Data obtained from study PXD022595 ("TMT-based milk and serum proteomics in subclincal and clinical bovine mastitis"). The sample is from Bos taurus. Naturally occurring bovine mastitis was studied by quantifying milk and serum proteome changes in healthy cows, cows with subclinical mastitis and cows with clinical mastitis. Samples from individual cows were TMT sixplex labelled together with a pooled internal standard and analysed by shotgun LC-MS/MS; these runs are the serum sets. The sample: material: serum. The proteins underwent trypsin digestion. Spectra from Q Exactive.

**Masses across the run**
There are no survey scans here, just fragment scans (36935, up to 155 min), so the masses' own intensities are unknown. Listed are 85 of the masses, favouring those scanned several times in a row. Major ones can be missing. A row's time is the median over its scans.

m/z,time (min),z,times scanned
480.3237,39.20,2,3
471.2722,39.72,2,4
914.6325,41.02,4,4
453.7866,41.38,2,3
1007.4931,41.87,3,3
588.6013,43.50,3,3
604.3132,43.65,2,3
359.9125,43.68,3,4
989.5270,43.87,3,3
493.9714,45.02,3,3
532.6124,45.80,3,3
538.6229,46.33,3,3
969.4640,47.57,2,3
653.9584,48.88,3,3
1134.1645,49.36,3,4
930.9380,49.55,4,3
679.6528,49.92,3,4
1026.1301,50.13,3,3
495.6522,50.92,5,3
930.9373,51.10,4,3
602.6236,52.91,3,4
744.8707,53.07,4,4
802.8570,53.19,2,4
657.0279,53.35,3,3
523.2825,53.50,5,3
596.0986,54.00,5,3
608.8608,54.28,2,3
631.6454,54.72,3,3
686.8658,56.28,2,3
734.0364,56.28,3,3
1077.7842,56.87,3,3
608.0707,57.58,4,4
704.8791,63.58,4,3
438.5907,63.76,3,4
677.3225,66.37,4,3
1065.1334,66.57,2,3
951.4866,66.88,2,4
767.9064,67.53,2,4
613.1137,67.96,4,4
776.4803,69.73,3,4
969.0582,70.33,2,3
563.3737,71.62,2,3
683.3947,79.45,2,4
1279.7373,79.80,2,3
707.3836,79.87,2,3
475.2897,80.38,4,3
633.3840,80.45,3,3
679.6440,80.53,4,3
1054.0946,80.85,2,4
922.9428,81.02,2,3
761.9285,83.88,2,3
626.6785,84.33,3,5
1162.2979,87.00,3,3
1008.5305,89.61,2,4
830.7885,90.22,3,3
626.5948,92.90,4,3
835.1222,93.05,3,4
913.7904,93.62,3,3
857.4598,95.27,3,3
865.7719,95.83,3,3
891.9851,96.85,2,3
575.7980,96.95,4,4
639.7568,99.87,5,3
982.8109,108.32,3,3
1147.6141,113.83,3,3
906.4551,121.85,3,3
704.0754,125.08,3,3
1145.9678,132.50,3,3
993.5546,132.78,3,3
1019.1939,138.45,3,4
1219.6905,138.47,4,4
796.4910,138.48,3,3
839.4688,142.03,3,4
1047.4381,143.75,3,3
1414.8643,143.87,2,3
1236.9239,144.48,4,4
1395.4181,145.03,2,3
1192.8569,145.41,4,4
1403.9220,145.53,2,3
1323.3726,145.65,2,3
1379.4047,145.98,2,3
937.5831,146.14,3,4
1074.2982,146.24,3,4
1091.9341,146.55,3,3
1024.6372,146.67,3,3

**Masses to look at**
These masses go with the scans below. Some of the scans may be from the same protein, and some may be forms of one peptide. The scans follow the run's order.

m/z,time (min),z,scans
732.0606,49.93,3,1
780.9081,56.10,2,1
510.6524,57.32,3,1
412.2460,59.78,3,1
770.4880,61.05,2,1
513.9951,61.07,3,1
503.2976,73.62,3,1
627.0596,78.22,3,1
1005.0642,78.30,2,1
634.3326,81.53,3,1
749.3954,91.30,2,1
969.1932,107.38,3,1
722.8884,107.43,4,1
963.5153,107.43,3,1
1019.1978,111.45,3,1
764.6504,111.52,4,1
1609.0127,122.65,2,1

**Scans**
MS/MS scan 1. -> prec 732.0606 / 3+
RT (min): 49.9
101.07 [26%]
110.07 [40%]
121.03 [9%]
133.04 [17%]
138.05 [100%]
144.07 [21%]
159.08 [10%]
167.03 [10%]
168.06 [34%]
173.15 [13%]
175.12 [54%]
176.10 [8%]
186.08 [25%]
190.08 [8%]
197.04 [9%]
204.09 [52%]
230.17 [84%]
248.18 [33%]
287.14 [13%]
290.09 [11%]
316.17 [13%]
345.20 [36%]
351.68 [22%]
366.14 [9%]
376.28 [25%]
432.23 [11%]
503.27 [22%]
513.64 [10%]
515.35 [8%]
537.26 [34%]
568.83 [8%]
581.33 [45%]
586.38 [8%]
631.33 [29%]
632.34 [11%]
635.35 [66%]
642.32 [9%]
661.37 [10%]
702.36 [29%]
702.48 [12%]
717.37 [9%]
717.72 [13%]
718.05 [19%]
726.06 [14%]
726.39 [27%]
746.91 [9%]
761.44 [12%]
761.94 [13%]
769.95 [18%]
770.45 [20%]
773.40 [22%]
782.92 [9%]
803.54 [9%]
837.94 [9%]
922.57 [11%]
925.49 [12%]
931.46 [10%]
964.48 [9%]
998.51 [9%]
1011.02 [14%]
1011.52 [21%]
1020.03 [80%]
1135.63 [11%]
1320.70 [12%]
ID: [+229.1629]-DSAQAATGQC[+57.0215]TATVAK[+229.1629]R, probability 0.99
From: Kininogen-2 (KNG2, P01045)
Annotated peaks: Imm-Q = 101.07 | Imm-C(cam) = 133.04 | y1 = 175.12 | intact tag = 230.17 | internal SAQ = 287.14 | b1 = 345.20 | b2 = 432.23 | b3 = 503.27 | y2-NH3 = 515.35 | y3-NH3 = 586.38 | b4 = 631.33 | b5 = 702.36 | y4 = 702.48 | p-H2O³⁺ = 726.06 | p-NH3³⁺ = 726.39 | y12²⁺ = 746.91 | b6 = 773.40 | y14-NH3²⁺ = 837.94 | y16²⁺ = 925.49

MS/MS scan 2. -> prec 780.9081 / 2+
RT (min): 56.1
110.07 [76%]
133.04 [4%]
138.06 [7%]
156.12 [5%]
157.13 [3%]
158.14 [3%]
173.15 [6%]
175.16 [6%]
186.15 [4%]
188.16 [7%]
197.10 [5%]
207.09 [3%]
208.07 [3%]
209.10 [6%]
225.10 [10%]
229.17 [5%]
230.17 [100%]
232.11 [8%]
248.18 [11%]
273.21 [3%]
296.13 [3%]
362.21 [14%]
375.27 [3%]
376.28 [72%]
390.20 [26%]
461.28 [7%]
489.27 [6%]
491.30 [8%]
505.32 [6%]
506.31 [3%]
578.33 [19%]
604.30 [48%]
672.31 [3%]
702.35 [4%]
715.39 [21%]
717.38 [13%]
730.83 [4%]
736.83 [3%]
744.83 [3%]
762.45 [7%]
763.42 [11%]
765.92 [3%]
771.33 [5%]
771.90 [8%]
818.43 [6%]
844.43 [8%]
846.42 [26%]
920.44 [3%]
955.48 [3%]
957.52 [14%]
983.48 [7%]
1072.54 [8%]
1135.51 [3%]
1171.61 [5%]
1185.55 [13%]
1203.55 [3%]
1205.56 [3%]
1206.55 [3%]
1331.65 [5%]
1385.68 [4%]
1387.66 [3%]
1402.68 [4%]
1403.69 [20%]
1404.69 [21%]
ID: [+229.1629]-C[+57.0215]VDLEHSDK[+229.1629], probability 0.99
From: Complement component C9 (C9, Q3MHN2)
Annotated peaks: Imm-H = 110.07 | Imm-C(cam) = 133.04 | internal HS-CO = 197.10 | internal HS-H2O = 207.09 | internal HS = 225.10 | intact tag = 230.17 | a1 = 362.21 | y1 = 376.28 | b1 = 390.20 | a2 = 461.28 | b2 = 489.27 | y2 = 491.30 | y3 = 578.33 | b3 = 604.30 | y4 = 715.39 | b4 = 717.38 | p-H2O²⁺ = 771.90 | a5 = 818.43 | y5 = 844.43 | b5 = 846.42 | a6 = 955.48 | y6 = 957.52 | b6 = 983.48 | y7 = 1072.54 | y8 = 1171.61 | b8 = 1185.55

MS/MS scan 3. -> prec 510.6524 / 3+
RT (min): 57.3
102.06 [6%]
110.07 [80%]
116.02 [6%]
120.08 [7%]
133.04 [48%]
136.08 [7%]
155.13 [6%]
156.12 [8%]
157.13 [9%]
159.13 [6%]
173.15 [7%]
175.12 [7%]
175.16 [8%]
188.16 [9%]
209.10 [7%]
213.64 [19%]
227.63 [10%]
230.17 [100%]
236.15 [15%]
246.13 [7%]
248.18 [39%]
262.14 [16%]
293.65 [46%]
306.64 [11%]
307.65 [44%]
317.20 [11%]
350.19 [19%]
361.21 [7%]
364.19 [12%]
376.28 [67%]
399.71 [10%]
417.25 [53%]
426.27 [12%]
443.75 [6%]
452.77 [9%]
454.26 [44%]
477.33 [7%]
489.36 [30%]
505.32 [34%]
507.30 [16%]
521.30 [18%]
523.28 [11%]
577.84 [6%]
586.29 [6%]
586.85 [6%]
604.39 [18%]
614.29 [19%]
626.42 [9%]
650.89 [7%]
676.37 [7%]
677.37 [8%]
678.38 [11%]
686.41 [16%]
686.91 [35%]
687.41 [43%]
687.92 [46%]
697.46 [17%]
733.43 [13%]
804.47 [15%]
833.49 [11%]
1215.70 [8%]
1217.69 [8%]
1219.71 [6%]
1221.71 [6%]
ID: [+229.1629]-MK[+229.1629]DAHLK[+229.1629], probability 0.98
From: Complement component C9 (C9, Q3MHN2)
Annotated peaks: Imm-H = 110.07 | intact tag = 230.17 | b1 = 361.21 | y1 = 376.28 | b3²⁺ = 417.25 | b4²⁺ = 452.77 | y2 = 489.36 | b5²⁺ = 521.30 | b6²⁺ = 577.84 | y3 = 626.42 | y4 = 697.46 | b3 = 833.49

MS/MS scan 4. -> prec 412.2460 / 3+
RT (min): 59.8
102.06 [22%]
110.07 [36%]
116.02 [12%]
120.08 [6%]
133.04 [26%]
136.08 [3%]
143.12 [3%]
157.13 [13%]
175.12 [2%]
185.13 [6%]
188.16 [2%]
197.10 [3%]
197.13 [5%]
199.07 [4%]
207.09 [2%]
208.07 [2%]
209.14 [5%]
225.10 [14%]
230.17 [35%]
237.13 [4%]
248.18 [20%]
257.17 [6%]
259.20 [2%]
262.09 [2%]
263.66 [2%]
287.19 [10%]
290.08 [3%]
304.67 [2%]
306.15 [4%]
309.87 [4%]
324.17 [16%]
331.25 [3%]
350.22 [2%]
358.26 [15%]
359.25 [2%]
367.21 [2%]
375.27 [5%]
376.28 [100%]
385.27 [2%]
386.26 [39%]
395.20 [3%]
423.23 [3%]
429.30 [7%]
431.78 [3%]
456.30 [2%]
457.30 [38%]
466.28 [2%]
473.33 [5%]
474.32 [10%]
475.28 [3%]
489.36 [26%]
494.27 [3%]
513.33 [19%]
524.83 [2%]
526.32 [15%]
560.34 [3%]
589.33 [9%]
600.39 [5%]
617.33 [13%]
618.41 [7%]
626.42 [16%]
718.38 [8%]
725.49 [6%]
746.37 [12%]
ID: [+229.1629]-GVAC[+57.0215]EIK[+229.1629], probability 0.99
From: Complement component C9 (C9, Q3MHN2)
Annotated peaks: Imm-E = 102.06 | Imm-C(cam) = 133.04 | intact tag = 230.17 | a1 = 259.20 | internal C[+57.0215]E-CO = 262.09 | b1 = 287.19 | internal C[+57.0215]E = 290.08 | a2 = 358.26 | y1 = 376.28 | b2 = 386.26 | a3 = 429.30 | b3 = 457.30 | y2 = 489.36 | a4 = 589.33 | y3-H2O = 600.39 | b4 = 617.33 | a5 = 718.38 | b5 = 746.37

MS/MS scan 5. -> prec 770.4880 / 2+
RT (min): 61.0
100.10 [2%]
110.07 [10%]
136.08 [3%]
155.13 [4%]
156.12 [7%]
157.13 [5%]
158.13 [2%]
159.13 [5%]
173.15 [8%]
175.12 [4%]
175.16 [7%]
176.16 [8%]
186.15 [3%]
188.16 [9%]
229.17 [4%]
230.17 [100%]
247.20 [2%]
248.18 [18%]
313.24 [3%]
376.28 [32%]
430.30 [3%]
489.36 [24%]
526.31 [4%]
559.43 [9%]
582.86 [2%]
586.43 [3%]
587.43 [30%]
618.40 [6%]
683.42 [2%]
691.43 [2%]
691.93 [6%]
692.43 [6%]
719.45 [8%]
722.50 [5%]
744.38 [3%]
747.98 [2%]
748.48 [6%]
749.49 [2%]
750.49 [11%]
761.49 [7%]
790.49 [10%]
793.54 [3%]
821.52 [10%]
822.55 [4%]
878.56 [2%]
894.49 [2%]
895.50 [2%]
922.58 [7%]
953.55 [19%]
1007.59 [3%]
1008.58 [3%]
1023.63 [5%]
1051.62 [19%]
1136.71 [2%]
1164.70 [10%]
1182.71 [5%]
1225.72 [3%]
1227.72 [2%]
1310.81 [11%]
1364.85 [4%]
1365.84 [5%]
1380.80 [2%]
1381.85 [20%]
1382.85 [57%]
ID: [+229.1629]-K[+229.1629]YATELK[+229.1629], probability 0.99
From: Complement component C9 (C9, Q3MHN2)
Annotated peaks: Imm-Y = 136.08 | intact tag = 230.17 | y1 = 376.28 | y2 = 489.36 | b5²⁺ = 526.31 | a1 = 559.43 | b6²⁺ = 582.86 | b1 = 587.43 | y3 = 618.40 | y4 = 719.45 | a2 = 722.50 | b2 = 750.49 | p-H2O²⁺ = 761.49 | y5 = 790.49 | a3 = 793.54 | b3 = 821.52 | b4 = 922.58 | y6 = 953.55 | a5 = 1023.63 | b5 = 1051.62 | a6 = 1136.71 | b6 = 1164.70

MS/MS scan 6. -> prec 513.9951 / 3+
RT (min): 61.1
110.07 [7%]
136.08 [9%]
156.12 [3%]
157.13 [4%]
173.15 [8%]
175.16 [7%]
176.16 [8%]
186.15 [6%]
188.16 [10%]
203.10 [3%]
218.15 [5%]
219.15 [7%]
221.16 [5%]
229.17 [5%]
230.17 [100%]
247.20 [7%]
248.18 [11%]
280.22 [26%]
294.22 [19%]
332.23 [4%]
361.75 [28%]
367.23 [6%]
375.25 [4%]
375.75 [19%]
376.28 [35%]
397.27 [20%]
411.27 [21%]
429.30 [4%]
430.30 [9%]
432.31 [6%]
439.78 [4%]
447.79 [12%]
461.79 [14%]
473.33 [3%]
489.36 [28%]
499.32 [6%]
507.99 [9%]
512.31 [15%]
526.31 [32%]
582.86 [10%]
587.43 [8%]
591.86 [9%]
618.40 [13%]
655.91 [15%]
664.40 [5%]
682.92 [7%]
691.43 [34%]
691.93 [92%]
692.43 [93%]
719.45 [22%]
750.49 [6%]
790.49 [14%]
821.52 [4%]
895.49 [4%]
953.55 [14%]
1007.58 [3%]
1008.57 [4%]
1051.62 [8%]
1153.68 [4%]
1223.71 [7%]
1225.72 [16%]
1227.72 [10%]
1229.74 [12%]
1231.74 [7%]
Same neutral mass as scan 5, in a different charge state and at about the same time. Shared peaks include that scan's b5²⁺, b6²⁺, y1, y2, y3, y4, y5 and y6.
ID: [+229.1629]-K[+229.1629]YATELK[+229.1629], probability 0.99
From: Complement component C9 (C9, Q3MHN2)
Annotated peaks: Imm-Y = 136.08 | intact tag = 230.17 | b1²⁺ = 294.22 | b2²⁺ = 375.75 | y1 = 376.28 | b3²⁺ = 411.27 | b4²⁺ = 461.79 | y2 = 489.36 | p-H2O³⁺ = 507.99 | b5²⁺ = 526.31 | b6²⁺ = 582.86 | b1 = 587.43 | y3 = 618.40 | y4 = 719.45 | b2 = 750.49 | y5 = 790.49 | b3 = 821.52 | y6 = 953.55 | b5 = 1051.62

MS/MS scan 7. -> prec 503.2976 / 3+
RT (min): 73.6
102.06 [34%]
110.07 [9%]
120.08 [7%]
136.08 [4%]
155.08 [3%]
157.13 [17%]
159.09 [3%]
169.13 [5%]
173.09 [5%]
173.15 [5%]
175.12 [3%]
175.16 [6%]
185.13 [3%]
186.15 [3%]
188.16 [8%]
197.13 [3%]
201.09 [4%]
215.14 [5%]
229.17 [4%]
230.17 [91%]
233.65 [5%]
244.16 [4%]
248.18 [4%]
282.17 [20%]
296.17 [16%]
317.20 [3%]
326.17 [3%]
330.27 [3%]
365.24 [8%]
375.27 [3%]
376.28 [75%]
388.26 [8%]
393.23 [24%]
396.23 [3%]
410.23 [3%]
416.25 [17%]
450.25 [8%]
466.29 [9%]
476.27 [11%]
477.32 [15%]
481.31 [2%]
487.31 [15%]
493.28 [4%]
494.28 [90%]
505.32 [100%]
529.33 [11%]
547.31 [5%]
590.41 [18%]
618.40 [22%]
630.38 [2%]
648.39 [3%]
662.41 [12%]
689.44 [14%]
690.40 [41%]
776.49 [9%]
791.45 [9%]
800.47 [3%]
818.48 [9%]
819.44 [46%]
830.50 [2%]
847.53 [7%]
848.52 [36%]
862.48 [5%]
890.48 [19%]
ID: [+229.1629]-YTPVEAIEK[+229.1629], probability 0.99
From: Complement component C9 (C9, Q3MHN2)
Annotated peaks: Imm-E = 102.06 | Imm-Y = 136.08 | internal AI-CO = 157.13 | internal PV-CO = 169.13 | internal EA-CO = 173.09 | internal AI = 185.13 | internal PV = 197.13 | internal EA = 201.09 | intact tag = 230.17 | y2-H2O²⁺ = 244.16 | internal PVE = 326.17 | a1 = 365.24 | y1 = 376.28 | b1 = 393.23 | a2 = 466.29 | b2-H2O = 476.27 | y2-H2O = 487.31 | b2 = 494.28 | y2 = 505.32 | y3 = 618.40 | a4 = 662.41 | y4 = 689.44 | b4 = 690.40 | a5 = 791.45 | y5-H2O = 800.47 | y5 = 818.48 | b5 = 819.44 | a6 = 862.48 | b6 = 890.48

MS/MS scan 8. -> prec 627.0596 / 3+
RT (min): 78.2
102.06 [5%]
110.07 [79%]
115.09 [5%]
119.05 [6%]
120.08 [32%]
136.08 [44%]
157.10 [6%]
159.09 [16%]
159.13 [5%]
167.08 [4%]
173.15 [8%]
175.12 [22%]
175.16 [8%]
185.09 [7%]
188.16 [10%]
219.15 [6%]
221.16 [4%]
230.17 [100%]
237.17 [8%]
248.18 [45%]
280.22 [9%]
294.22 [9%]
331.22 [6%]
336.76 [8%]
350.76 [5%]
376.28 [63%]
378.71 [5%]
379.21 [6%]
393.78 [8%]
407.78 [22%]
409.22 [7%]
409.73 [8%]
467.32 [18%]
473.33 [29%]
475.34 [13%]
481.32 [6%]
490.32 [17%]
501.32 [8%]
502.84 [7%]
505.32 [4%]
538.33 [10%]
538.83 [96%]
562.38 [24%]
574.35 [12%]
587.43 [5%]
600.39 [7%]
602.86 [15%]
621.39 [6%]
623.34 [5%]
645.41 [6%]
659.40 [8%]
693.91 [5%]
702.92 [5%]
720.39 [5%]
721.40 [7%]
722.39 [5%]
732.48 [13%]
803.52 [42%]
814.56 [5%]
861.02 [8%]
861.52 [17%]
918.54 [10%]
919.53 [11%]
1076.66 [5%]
ID: [+229.1629]-K[+229.1629]LNFN[+0.9840]AGLSVK[+229.1629], probability 0.99
From: Complement component C9 (C9, Q3MHN2)
Annotated peaks: Imm-F = 120.08 | intact tag = 230.17 | b1²⁺ = 294.22 | b2²⁺ = 350.76 | y1 = 376.28 | b3²⁺ = 407.78 | y2 = 475.34 | b4²⁺ = 481.32 | b5²⁺ = 538.83 | y3 = 562.38 | b6²⁺ = 574.35 | b1 = 587.43 | b7²⁺ = 602.86 | p-NH3³⁺ = 621.39 | b8²⁺ = 659.40 | b9-H2O²⁺ = 693.91 | b9²⁺ = 702.92 | y5 = 732.48 | y6 = 803.52 | b3 = 814.56 | y7 = 918.54 | b5 = 1076.66

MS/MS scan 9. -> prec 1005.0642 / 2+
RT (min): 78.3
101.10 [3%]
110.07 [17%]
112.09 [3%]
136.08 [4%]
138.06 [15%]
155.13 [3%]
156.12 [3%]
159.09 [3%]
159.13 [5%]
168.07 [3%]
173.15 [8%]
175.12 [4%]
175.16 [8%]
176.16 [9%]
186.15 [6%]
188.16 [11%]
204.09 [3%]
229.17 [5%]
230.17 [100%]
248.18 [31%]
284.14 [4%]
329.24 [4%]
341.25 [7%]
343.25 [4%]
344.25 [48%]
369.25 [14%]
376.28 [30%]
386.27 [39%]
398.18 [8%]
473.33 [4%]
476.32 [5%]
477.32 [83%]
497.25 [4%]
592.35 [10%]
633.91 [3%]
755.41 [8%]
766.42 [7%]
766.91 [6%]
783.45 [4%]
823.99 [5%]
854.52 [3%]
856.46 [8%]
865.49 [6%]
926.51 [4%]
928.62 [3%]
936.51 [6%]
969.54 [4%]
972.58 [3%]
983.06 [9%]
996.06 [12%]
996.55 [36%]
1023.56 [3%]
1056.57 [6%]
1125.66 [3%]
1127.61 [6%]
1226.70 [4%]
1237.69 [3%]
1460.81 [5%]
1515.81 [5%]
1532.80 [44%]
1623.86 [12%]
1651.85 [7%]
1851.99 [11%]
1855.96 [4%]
ID: [+229.1629]-RPWNVASLTYDTK[+229.1629], probability 0.99
From: Complement component C9 (C9, Q3MHN2)
Annotated peaks: Imm-R-NH3 = 112.09 | Imm-Y = 136.08 | Imm-W = 159.09 | intact tag = 230.17 | internal PW = 284.14 | y1 = 376.28 | b1 = 386.27 | internal PWN = 398.18 | y2 = 477.32 | internal PWNV = 497.25 | y3 = 592.35 | y4 = 755.41 | b4-NH3 = 766.42 | b11²⁺ = 766.91 | b4 = 783.45 | y5 = 856.46 | b5-NH3 = 865.49 | y6 = 969.54 | p-H2O²⁺ = 996.06 | p-NH3²⁺ = 996.55 | b7-NH3 = 1023.56 | y7 = 1056.57 | y8 = 1127.61 | b9-NH3 = 1237.69 | b11 = 1532.80 | y12 = 1623.86

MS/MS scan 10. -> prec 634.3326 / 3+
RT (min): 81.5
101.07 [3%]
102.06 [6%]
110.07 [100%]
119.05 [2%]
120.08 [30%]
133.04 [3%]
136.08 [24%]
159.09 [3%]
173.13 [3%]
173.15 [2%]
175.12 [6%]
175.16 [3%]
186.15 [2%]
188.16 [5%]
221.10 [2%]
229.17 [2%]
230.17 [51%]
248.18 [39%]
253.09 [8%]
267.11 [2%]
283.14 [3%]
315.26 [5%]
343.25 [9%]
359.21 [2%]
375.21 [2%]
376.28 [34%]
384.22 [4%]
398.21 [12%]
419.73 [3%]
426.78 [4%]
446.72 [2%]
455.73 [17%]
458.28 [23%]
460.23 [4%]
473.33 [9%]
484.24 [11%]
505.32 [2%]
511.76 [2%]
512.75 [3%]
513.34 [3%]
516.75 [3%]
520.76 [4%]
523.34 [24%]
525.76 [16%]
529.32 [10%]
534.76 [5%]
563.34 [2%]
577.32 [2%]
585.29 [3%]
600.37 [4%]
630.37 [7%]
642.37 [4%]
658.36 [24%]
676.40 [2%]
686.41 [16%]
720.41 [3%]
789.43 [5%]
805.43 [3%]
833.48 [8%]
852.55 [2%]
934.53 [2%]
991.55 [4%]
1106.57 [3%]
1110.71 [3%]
ID: [+229.1629]-LN[+0.9840]AEHDGTFYFK[+229.1629], probability 0.99
From: Kininogen-2 (KNG2, P01045)
Annotated peaks: Imm-E = 102.06 | Imm-H = 110.07 | Imm-F = 120.08 | Imm-Y = 136.08 | intact tag = 230.17 | internal HD = 253.09 | internal EH = 267.11 | a1 = 315.26 | b1 = 343.25 | y1 = 376.28 | b5²⁺ = 398.21 | b6-H2O²⁺ = 446.72 | b6²⁺ = 455.73 | b2 = 458.28 | b7²⁺ = 484.24 | y2 = 523.34 | b8-H2O²⁺ = 525.76 | b3 = 529.32 | b8²⁺ = 534.76 | a4 = 630.37 | b4 = 658.36 | y3 = 686.41 | y4 = 833.48 | y5 = 934.53 | y6 = 991.55 | y7 = 1106.57

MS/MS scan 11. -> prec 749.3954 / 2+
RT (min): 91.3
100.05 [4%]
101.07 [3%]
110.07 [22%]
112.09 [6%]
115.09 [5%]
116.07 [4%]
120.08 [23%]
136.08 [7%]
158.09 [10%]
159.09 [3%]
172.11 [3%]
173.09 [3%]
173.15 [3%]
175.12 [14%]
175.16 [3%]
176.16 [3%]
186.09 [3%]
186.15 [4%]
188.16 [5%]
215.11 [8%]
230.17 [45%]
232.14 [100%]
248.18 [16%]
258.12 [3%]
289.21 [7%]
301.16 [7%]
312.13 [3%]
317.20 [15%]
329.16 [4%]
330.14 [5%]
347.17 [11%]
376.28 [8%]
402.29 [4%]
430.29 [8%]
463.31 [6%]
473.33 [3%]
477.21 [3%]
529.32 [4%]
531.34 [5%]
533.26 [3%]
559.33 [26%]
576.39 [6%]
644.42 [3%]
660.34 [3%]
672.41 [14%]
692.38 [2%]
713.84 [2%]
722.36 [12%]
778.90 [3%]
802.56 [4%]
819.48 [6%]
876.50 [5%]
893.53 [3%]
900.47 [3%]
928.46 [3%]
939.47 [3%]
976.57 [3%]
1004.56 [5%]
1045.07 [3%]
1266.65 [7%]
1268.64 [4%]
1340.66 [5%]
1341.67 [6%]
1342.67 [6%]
ID: [+229.1629]-SIEIFGQFN[+0.9840]GR, probability 0.99
From: Complement component C9 (C9, Q3MHN2)
Annotated peaks: Imm-Q = 101.07 | Imm-R-NH3 = 112.09 | Imm-F = 120.08 | y1-NH3 = 158.09 | y1 = 175.12 | internal GQ = 186.09 | y2-NH3 = 215.11 | intact tag = 230.17 | y2 = 232.14 | a1 = 289.21 | b1 = 317.20 | y3-H2O = 329.16 | y3-NH3 = 330.14 | y3 = 347.17 | a2 = 402.29 | b2 = 430.29 | y4-NH3 = 477.21 | a3 = 531.34 | b3 = 559.33 | a4 = 644.42 | b4 = 672.41 | b5 = 819.48 | b6 = 876.50 | y8 = 939.47 | a7 = 976.57 | b7 = 1004.56 | b9 = 1266.65

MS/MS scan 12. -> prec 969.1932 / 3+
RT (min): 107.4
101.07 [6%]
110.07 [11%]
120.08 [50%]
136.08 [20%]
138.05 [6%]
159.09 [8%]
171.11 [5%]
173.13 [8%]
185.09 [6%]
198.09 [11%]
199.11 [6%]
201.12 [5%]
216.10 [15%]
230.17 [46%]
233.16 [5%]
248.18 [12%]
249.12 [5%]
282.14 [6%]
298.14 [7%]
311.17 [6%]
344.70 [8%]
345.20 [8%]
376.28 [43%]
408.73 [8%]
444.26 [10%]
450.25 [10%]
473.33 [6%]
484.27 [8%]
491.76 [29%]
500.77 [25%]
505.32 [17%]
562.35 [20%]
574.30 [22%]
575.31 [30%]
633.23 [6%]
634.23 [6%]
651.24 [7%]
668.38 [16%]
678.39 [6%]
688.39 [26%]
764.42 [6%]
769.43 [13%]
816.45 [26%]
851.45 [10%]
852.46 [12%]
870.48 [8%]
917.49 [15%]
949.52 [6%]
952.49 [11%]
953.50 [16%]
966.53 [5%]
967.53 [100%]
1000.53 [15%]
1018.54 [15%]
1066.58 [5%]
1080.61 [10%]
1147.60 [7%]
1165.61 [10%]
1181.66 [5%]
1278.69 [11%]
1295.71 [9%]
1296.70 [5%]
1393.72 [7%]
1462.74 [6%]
ID: [+229.1629]-DVMLQTTFLDSINTLP[+15.9949]TTYEK[+229.1629] picked at isotope +1, probability 0.90
From: Complement component C9 (C9, Q3MHN2)
Annotated peaks: Imm-Q = 101.07 | Imm-F = 120.08 | Imm-Y = 136.08 | internal SI-CO = 173.13 | internal NT-H2O = 198.09 | internal SI = 201.12 | internal NT = 216.10 | intact tag = 230.17 | internal TF = 249.12 | b1 = 345.20 | y1 = 376.28 | b2 = 444.26 | y2 = 505.32 | b3 = 575.31 | y3 = 668.38 | b4 = 688.39 | y4 = 769.43 | b5 = 816.45 | y5 = 870.48 | b6 = 917.49 | b7-H2O = 1000.53 | b7 = 1018.54 | b8-H2O = 1147.60 | b8 = 1165.61 | b9 = 1278.69 | b10 = 1393.72 | b11-H2O = 1462.74

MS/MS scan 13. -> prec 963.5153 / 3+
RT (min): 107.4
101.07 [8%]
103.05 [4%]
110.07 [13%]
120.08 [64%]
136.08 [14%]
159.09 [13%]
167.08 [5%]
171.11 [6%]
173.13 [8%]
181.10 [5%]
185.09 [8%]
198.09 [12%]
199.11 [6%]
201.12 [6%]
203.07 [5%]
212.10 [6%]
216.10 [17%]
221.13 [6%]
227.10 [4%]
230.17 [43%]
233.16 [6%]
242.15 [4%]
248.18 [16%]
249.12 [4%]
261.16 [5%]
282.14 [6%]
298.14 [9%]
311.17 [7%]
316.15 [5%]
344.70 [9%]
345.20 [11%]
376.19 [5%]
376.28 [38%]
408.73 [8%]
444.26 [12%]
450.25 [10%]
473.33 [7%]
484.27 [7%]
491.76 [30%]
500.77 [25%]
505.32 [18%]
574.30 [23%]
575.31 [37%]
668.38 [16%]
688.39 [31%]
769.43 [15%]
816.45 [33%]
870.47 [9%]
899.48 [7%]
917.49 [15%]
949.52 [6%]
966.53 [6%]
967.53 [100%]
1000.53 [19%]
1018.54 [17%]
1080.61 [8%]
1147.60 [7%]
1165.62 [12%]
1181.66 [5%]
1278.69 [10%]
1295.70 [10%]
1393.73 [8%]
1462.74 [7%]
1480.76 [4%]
ID: [+229.1629]-DVMLQTTFLDSINTLPTTYEK[+229.1629], probability 0.99
From: Complement component C9 (C9, Q3MHN2)
Annotated peaks: Imm-Q = 101.07 | Imm-F = 120.08 | Imm-Y = 136.08 | internal PT-CO = 171.11 | internal SI-CO = 173.13 | internal PT-H2O = 181.10 | internal NT-H2O = 198.09 | internal PT = 199.11 | internal SI = 201.12 | internal DS = 203.07 | internal NT = 216.10 | internal TF-CO = 221.13 | intact tag = 230.17 | internal FL-CO = 233.16 | internal LQ = 242.15 | internal TF = 249.12 | internal FL = 261.16 | internal LDS-H2O = 298.14 | internal LDS = 316.15 | b1 = 345.20 | internal FLD = 376.19 | y1 = 376.28 | b2 = 444.26 | y6²⁺ = 484.27 | y2 = 505.32 | b3 = 575.31 | y3 = 668.38 | b4 = 688.39 | y4 = 769.43 | b5 = 816.45 | y5 = 870.47 | b6-H2O = 899.48 | b6 = 917.49 | y6-H2O = 949.52 | y6 = 967.53 | b7-H2O = 1000.53 | b7 = 1018.54 | y7 = 1080.61 | b8-H2O = 1147.60 | b8 = 1165.62 | y8 = 1181.66 | b9 = 1278.69 | y9 = 1295.70 | b10 = 1393.73 | b11-H2O = 1462.74 | b11 = 1480.76

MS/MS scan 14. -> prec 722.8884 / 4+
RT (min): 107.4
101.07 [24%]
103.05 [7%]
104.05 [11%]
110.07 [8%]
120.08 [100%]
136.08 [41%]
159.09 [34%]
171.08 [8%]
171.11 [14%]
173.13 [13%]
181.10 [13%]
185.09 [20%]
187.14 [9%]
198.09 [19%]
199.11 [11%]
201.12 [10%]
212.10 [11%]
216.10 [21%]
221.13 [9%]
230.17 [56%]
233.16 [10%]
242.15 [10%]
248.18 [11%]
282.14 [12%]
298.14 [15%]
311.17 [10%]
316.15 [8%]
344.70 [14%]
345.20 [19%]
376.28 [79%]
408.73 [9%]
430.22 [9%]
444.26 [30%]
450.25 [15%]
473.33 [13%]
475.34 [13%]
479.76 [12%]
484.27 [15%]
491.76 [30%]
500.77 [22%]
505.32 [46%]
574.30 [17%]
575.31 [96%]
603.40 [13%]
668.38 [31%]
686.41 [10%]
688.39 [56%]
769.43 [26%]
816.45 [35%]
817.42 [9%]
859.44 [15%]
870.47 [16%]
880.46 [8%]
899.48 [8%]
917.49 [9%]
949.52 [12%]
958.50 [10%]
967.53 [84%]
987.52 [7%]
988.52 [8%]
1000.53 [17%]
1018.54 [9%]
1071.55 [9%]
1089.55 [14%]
The same neutral mass as scan 13, in a different charge state and at about the same time. Recurring here: that scan's b7, y1, y2, y3, y4, y5, y6 and y6²⁺.
ID: [+229.1629]-DVMLQTTFLDSINTLPTTYEK[+229.1629], probability 0.99
From: Complement component C9 (C9, Q3MHN2)
Annotated peaks: Imm-Q = 101.07 | Imm-M = 104.05 | Imm-F = 120.08 | Imm-Y = 136.08 | internal PT-CO = 171.11 | internal SI-CO = 173.13 | internal PT-H2O = 181.10 | internal NT-H2O = 198.09 | internal PT = 199.11 | internal SI = 201.12 | internal NT = 216.10 | intact tag = 230.17 | internal LQ = 242.15 | internal LDS-H2O = 298.14 | internal LDS = 316.15 | b1 = 345.20 | y1 = 376.28 | b2 = 444.26 | y6²⁺ = 484.27 | y2 = 505.32 | b3 = 575.31 | y3 = 668.38 | b4 = 688.39 | y4 = 769.43 | b5 = 816.45 | y5 = 870.47 | b6-H2O = 899.48 | b6 = 917.49 | y6-H2O = 949.52 | y6 = 967.53 | b7-H2O = 1000.53 | b7 = 1018.54

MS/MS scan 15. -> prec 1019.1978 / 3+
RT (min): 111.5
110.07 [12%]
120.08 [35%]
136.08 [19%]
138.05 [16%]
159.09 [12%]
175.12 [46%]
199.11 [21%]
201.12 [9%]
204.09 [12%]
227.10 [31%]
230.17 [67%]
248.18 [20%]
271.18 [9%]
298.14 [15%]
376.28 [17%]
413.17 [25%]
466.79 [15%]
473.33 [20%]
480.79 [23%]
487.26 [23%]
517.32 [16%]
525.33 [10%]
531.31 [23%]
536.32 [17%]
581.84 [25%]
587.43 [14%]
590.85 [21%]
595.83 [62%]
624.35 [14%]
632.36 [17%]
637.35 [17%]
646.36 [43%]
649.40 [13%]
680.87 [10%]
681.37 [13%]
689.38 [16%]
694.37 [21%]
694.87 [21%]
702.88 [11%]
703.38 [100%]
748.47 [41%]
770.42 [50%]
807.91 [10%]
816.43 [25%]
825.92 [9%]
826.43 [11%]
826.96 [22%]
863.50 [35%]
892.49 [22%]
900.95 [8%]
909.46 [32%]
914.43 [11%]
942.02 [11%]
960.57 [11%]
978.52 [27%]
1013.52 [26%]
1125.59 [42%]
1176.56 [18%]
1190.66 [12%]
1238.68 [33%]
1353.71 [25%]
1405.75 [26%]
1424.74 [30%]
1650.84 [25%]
ID: [+229.1629]-K[+229.1629]GMGQTETNPEADLFDDVITFIR, probability 0.99
From: Complement component C9 (C9, Q3MHN2)
Annotated peaks: Imm-F = 120.08 | y1 = 175.12 | internal PE-CO = 199.11 | internal PE = 227.10 | intact tag = 230.17 | y2-NH3 = 271.18 | internal PEA = 298.14 | internal PEAD = 413.17 | b5²⁺ = 480.79 | b6²⁺ = 531.31 | y4 = 536.32 | b1 = 587.43 | b7²⁺ = 595.83 | b8-H2O²⁺ = 637.35 | b8²⁺ = 646.36 | y5 = 649.40 | b9-H2O²⁺ = 694.37 | b9-NH3²⁺ = 694.87 | b9²⁺ = 703.38 | y6 = 748.47 | b11-NH3²⁺ = 807.91 | b11²⁺ = 816.43 | y14²⁺ = 825.92 | y7 = 863.50 | b13-NH3²⁺ = 900.95 | b13²⁺ = 909.46 | b5 = 960.57 | y8 = 978.52 | p-NH3³⁺ = 1013.52 | y9 = 1125.59 | b7 = 1190.66 | y10 = 1238.68 | y11 = 1353.71 | b9 = 1405.75 | y12 = 1424.74 | y14 = 1650.84

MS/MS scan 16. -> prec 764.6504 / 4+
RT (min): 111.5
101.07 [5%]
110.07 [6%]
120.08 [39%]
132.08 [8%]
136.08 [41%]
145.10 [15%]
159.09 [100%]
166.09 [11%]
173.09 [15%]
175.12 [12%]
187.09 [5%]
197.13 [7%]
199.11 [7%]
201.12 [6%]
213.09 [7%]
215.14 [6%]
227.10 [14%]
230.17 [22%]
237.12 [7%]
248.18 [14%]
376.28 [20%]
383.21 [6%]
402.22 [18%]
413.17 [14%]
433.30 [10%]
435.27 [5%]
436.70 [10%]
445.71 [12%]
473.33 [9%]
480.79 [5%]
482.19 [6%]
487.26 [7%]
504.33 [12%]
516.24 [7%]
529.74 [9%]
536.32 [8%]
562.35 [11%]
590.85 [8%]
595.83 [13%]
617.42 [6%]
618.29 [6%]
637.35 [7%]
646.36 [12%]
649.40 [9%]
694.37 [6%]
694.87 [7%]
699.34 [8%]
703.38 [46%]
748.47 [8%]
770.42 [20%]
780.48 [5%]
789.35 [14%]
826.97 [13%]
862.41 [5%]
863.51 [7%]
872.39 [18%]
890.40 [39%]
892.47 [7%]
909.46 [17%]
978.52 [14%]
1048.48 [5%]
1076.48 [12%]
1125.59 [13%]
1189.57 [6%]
The same neutral mass as scan 15, at another charge and at about the same time. Recurring here: that scan's b9²⁺, b13²⁺, y1, y4, y5, y6, y8 and y9.
ID: [+229.1629]-K[+229.1629]GMGQTETNPEADLFDDVITFIR, probability 0.99
From: Complement component C9 (C9, Q3MHN2)
Annotated peaks: Imm-Q = 101.07 | Imm-F = 120.08 | y1 = 175.12 | intact tag = 230.17 | internal PEAD = 413.17 | y3 = 435.27 | b5²⁺ = 480.79 | y4 = 536.32 | b7²⁺ = 595.83 | b8-H2O²⁺ = 637.35 | b8²⁺ = 646.36 | y5 = 649.40 | b9-H2O²⁺ = 694.37 | b9-NH3²⁺ = 694.87 | b9²⁺ = 703.38 | y6 = 748.47 | b13²⁺ = 909.46 | y8 = 978.52 | y9 = 1125.59

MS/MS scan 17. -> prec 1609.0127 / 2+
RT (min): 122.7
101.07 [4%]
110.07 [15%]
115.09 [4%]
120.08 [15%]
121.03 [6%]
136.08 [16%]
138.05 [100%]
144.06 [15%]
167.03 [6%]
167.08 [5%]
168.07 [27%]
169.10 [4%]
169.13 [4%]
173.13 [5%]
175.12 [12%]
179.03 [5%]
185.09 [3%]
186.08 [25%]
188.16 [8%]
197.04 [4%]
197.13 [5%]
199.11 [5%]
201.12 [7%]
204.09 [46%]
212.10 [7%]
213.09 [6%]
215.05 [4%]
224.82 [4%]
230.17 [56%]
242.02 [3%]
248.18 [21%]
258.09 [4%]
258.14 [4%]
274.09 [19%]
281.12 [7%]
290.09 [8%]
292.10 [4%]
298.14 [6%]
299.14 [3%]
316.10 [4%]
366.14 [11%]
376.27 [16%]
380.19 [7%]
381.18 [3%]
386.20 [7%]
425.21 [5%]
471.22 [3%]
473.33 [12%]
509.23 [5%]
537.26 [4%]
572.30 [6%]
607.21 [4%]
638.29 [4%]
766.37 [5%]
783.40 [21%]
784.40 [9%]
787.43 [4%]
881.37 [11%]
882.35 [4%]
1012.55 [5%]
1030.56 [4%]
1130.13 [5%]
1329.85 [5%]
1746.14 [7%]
ID: no confident match

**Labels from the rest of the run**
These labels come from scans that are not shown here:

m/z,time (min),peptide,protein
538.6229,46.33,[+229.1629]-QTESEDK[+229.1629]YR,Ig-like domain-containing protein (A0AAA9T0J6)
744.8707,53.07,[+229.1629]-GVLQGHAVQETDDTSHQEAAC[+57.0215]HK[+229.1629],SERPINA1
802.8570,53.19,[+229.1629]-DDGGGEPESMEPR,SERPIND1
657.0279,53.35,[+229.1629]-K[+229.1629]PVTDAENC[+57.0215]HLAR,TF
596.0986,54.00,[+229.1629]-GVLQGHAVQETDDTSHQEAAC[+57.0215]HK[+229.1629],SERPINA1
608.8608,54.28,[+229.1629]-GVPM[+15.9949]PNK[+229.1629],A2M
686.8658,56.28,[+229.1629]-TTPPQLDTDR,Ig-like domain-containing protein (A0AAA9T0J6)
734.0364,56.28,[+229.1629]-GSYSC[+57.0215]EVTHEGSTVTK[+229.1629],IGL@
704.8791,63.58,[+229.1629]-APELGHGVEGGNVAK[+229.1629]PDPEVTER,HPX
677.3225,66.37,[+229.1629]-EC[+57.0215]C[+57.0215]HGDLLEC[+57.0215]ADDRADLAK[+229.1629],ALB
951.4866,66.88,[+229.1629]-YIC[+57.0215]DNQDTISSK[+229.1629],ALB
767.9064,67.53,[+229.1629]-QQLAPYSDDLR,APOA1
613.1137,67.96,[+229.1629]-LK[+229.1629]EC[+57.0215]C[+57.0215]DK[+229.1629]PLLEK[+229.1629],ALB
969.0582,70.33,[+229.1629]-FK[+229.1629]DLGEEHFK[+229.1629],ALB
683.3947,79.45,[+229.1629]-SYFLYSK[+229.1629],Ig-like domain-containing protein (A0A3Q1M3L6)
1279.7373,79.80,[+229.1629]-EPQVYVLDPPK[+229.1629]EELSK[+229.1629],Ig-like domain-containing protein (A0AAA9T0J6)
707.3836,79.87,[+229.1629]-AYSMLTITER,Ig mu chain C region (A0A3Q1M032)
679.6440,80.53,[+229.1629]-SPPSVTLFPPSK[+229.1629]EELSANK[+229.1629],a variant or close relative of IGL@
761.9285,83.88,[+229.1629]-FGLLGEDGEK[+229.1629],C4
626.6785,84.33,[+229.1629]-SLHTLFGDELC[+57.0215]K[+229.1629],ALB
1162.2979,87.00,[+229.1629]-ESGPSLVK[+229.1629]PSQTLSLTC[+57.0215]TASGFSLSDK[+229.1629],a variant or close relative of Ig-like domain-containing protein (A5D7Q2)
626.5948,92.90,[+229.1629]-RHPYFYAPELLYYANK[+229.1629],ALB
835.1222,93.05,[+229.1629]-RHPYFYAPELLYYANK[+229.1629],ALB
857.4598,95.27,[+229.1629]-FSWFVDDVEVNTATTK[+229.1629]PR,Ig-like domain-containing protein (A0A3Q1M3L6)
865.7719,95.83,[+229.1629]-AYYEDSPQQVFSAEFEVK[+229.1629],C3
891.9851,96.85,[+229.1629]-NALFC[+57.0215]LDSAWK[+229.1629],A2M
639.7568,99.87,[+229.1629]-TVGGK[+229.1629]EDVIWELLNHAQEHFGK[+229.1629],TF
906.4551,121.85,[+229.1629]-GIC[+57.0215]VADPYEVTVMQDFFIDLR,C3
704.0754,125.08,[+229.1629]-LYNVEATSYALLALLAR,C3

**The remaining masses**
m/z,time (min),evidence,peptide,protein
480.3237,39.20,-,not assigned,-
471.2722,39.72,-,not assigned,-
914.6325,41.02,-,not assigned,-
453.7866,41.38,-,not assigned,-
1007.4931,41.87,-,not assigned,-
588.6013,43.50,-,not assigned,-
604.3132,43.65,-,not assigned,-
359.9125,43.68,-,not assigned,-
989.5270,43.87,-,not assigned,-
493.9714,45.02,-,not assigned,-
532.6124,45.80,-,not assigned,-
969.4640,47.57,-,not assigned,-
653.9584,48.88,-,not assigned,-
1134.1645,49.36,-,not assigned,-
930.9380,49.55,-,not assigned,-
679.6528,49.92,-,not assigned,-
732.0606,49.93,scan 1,[+229.1629]-DSAQAATGQC[+57.0215]TATVAK[+229.1629]R,KNG2
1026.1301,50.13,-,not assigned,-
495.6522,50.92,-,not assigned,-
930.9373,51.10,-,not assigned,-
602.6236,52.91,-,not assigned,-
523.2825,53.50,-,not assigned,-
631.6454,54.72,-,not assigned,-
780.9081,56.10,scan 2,[+229.1629]-C[+57.0215]VDLEHSDK[+229.1629],C9
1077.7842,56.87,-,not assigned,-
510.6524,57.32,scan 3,[+229.1629]-MK[+229.1629]DAHLK[+229.1629],C9
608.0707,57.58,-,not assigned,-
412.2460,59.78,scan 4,[+229.1629]-GVAC[+57.0215]EIK[+229.1629],C9
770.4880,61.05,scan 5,[+229.1629]-K[+229.1629]YATELK[+229.1629],C9
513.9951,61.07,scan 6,[+229.1629]-K[+229.1629]YATELK[+229.1629],C9
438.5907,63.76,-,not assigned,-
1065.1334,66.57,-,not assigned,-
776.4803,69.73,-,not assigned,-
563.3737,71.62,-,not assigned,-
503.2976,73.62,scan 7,[+229.1629]-YTPVEAIEK[+229.1629],C9
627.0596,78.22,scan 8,[+229.1629]-K[+229.1629]LNFN[+0.9840]AGLSVK[+229.1629],C9
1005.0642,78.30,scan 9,[+229.1629]-RPWNVASLTYDTK[+229.1629],C9
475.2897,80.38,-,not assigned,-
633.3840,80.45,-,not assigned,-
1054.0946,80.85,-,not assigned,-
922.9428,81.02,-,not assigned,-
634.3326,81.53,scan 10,[+229.1629]-LN[+0.9840]AEHDGTFYFK[+229.1629],KNG2
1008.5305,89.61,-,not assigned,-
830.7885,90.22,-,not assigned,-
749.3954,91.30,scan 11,[+229.1629]-SIEIFGQFN[+0.9840]GR,C9
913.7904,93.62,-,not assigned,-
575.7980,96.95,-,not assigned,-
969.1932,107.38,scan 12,[+229.1629]-DVMLQTTFLDSINTLP[+15.9949]TTYEK[+229.1629] picked at isotope +1,C9
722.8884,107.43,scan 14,[+229.1629]-DVMLQTTFLDSINTLPTTYEK[+229.1629],C9
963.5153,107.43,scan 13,[+229.1629]-DVMLQTTFLDSINTLPTTYEK[+229.1629],C9
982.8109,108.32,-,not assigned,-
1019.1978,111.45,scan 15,[+229.1629]-K[+229.1629]GMGQTETNPEADLFDDVITFIR,C9
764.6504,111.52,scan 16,[+229.1629]-K[+229.1629]GMGQTETNPEADLFDDVITFIR,C9
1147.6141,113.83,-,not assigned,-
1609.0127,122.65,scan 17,not assigned,-
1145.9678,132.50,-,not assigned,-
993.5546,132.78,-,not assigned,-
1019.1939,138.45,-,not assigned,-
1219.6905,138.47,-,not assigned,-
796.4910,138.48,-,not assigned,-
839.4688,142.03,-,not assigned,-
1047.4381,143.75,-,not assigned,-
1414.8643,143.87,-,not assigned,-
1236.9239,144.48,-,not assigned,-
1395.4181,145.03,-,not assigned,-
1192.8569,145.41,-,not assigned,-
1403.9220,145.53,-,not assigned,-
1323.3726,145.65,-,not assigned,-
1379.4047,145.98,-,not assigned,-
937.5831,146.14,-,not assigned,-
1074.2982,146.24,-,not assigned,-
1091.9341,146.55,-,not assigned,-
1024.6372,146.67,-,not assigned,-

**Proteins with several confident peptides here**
- Scans 1 and 10: 2 peptides of Kininogen-2 (KNG2, P01045). These scans cover residues 97-113 and 286-297 of its 619 residues.
- Scans 2, 3, 4, 5, 6, 7, 8, 9, 11, 12, 13, 14, 15 and 16: 10 peptides of Complement component C9 (C9, Q3MHN2). These scans cover residues 64-74, 193-205, 230-249, 252-260, 317-337, 412-434, 439-445, 489-495 and 541-547 of its 548 residues.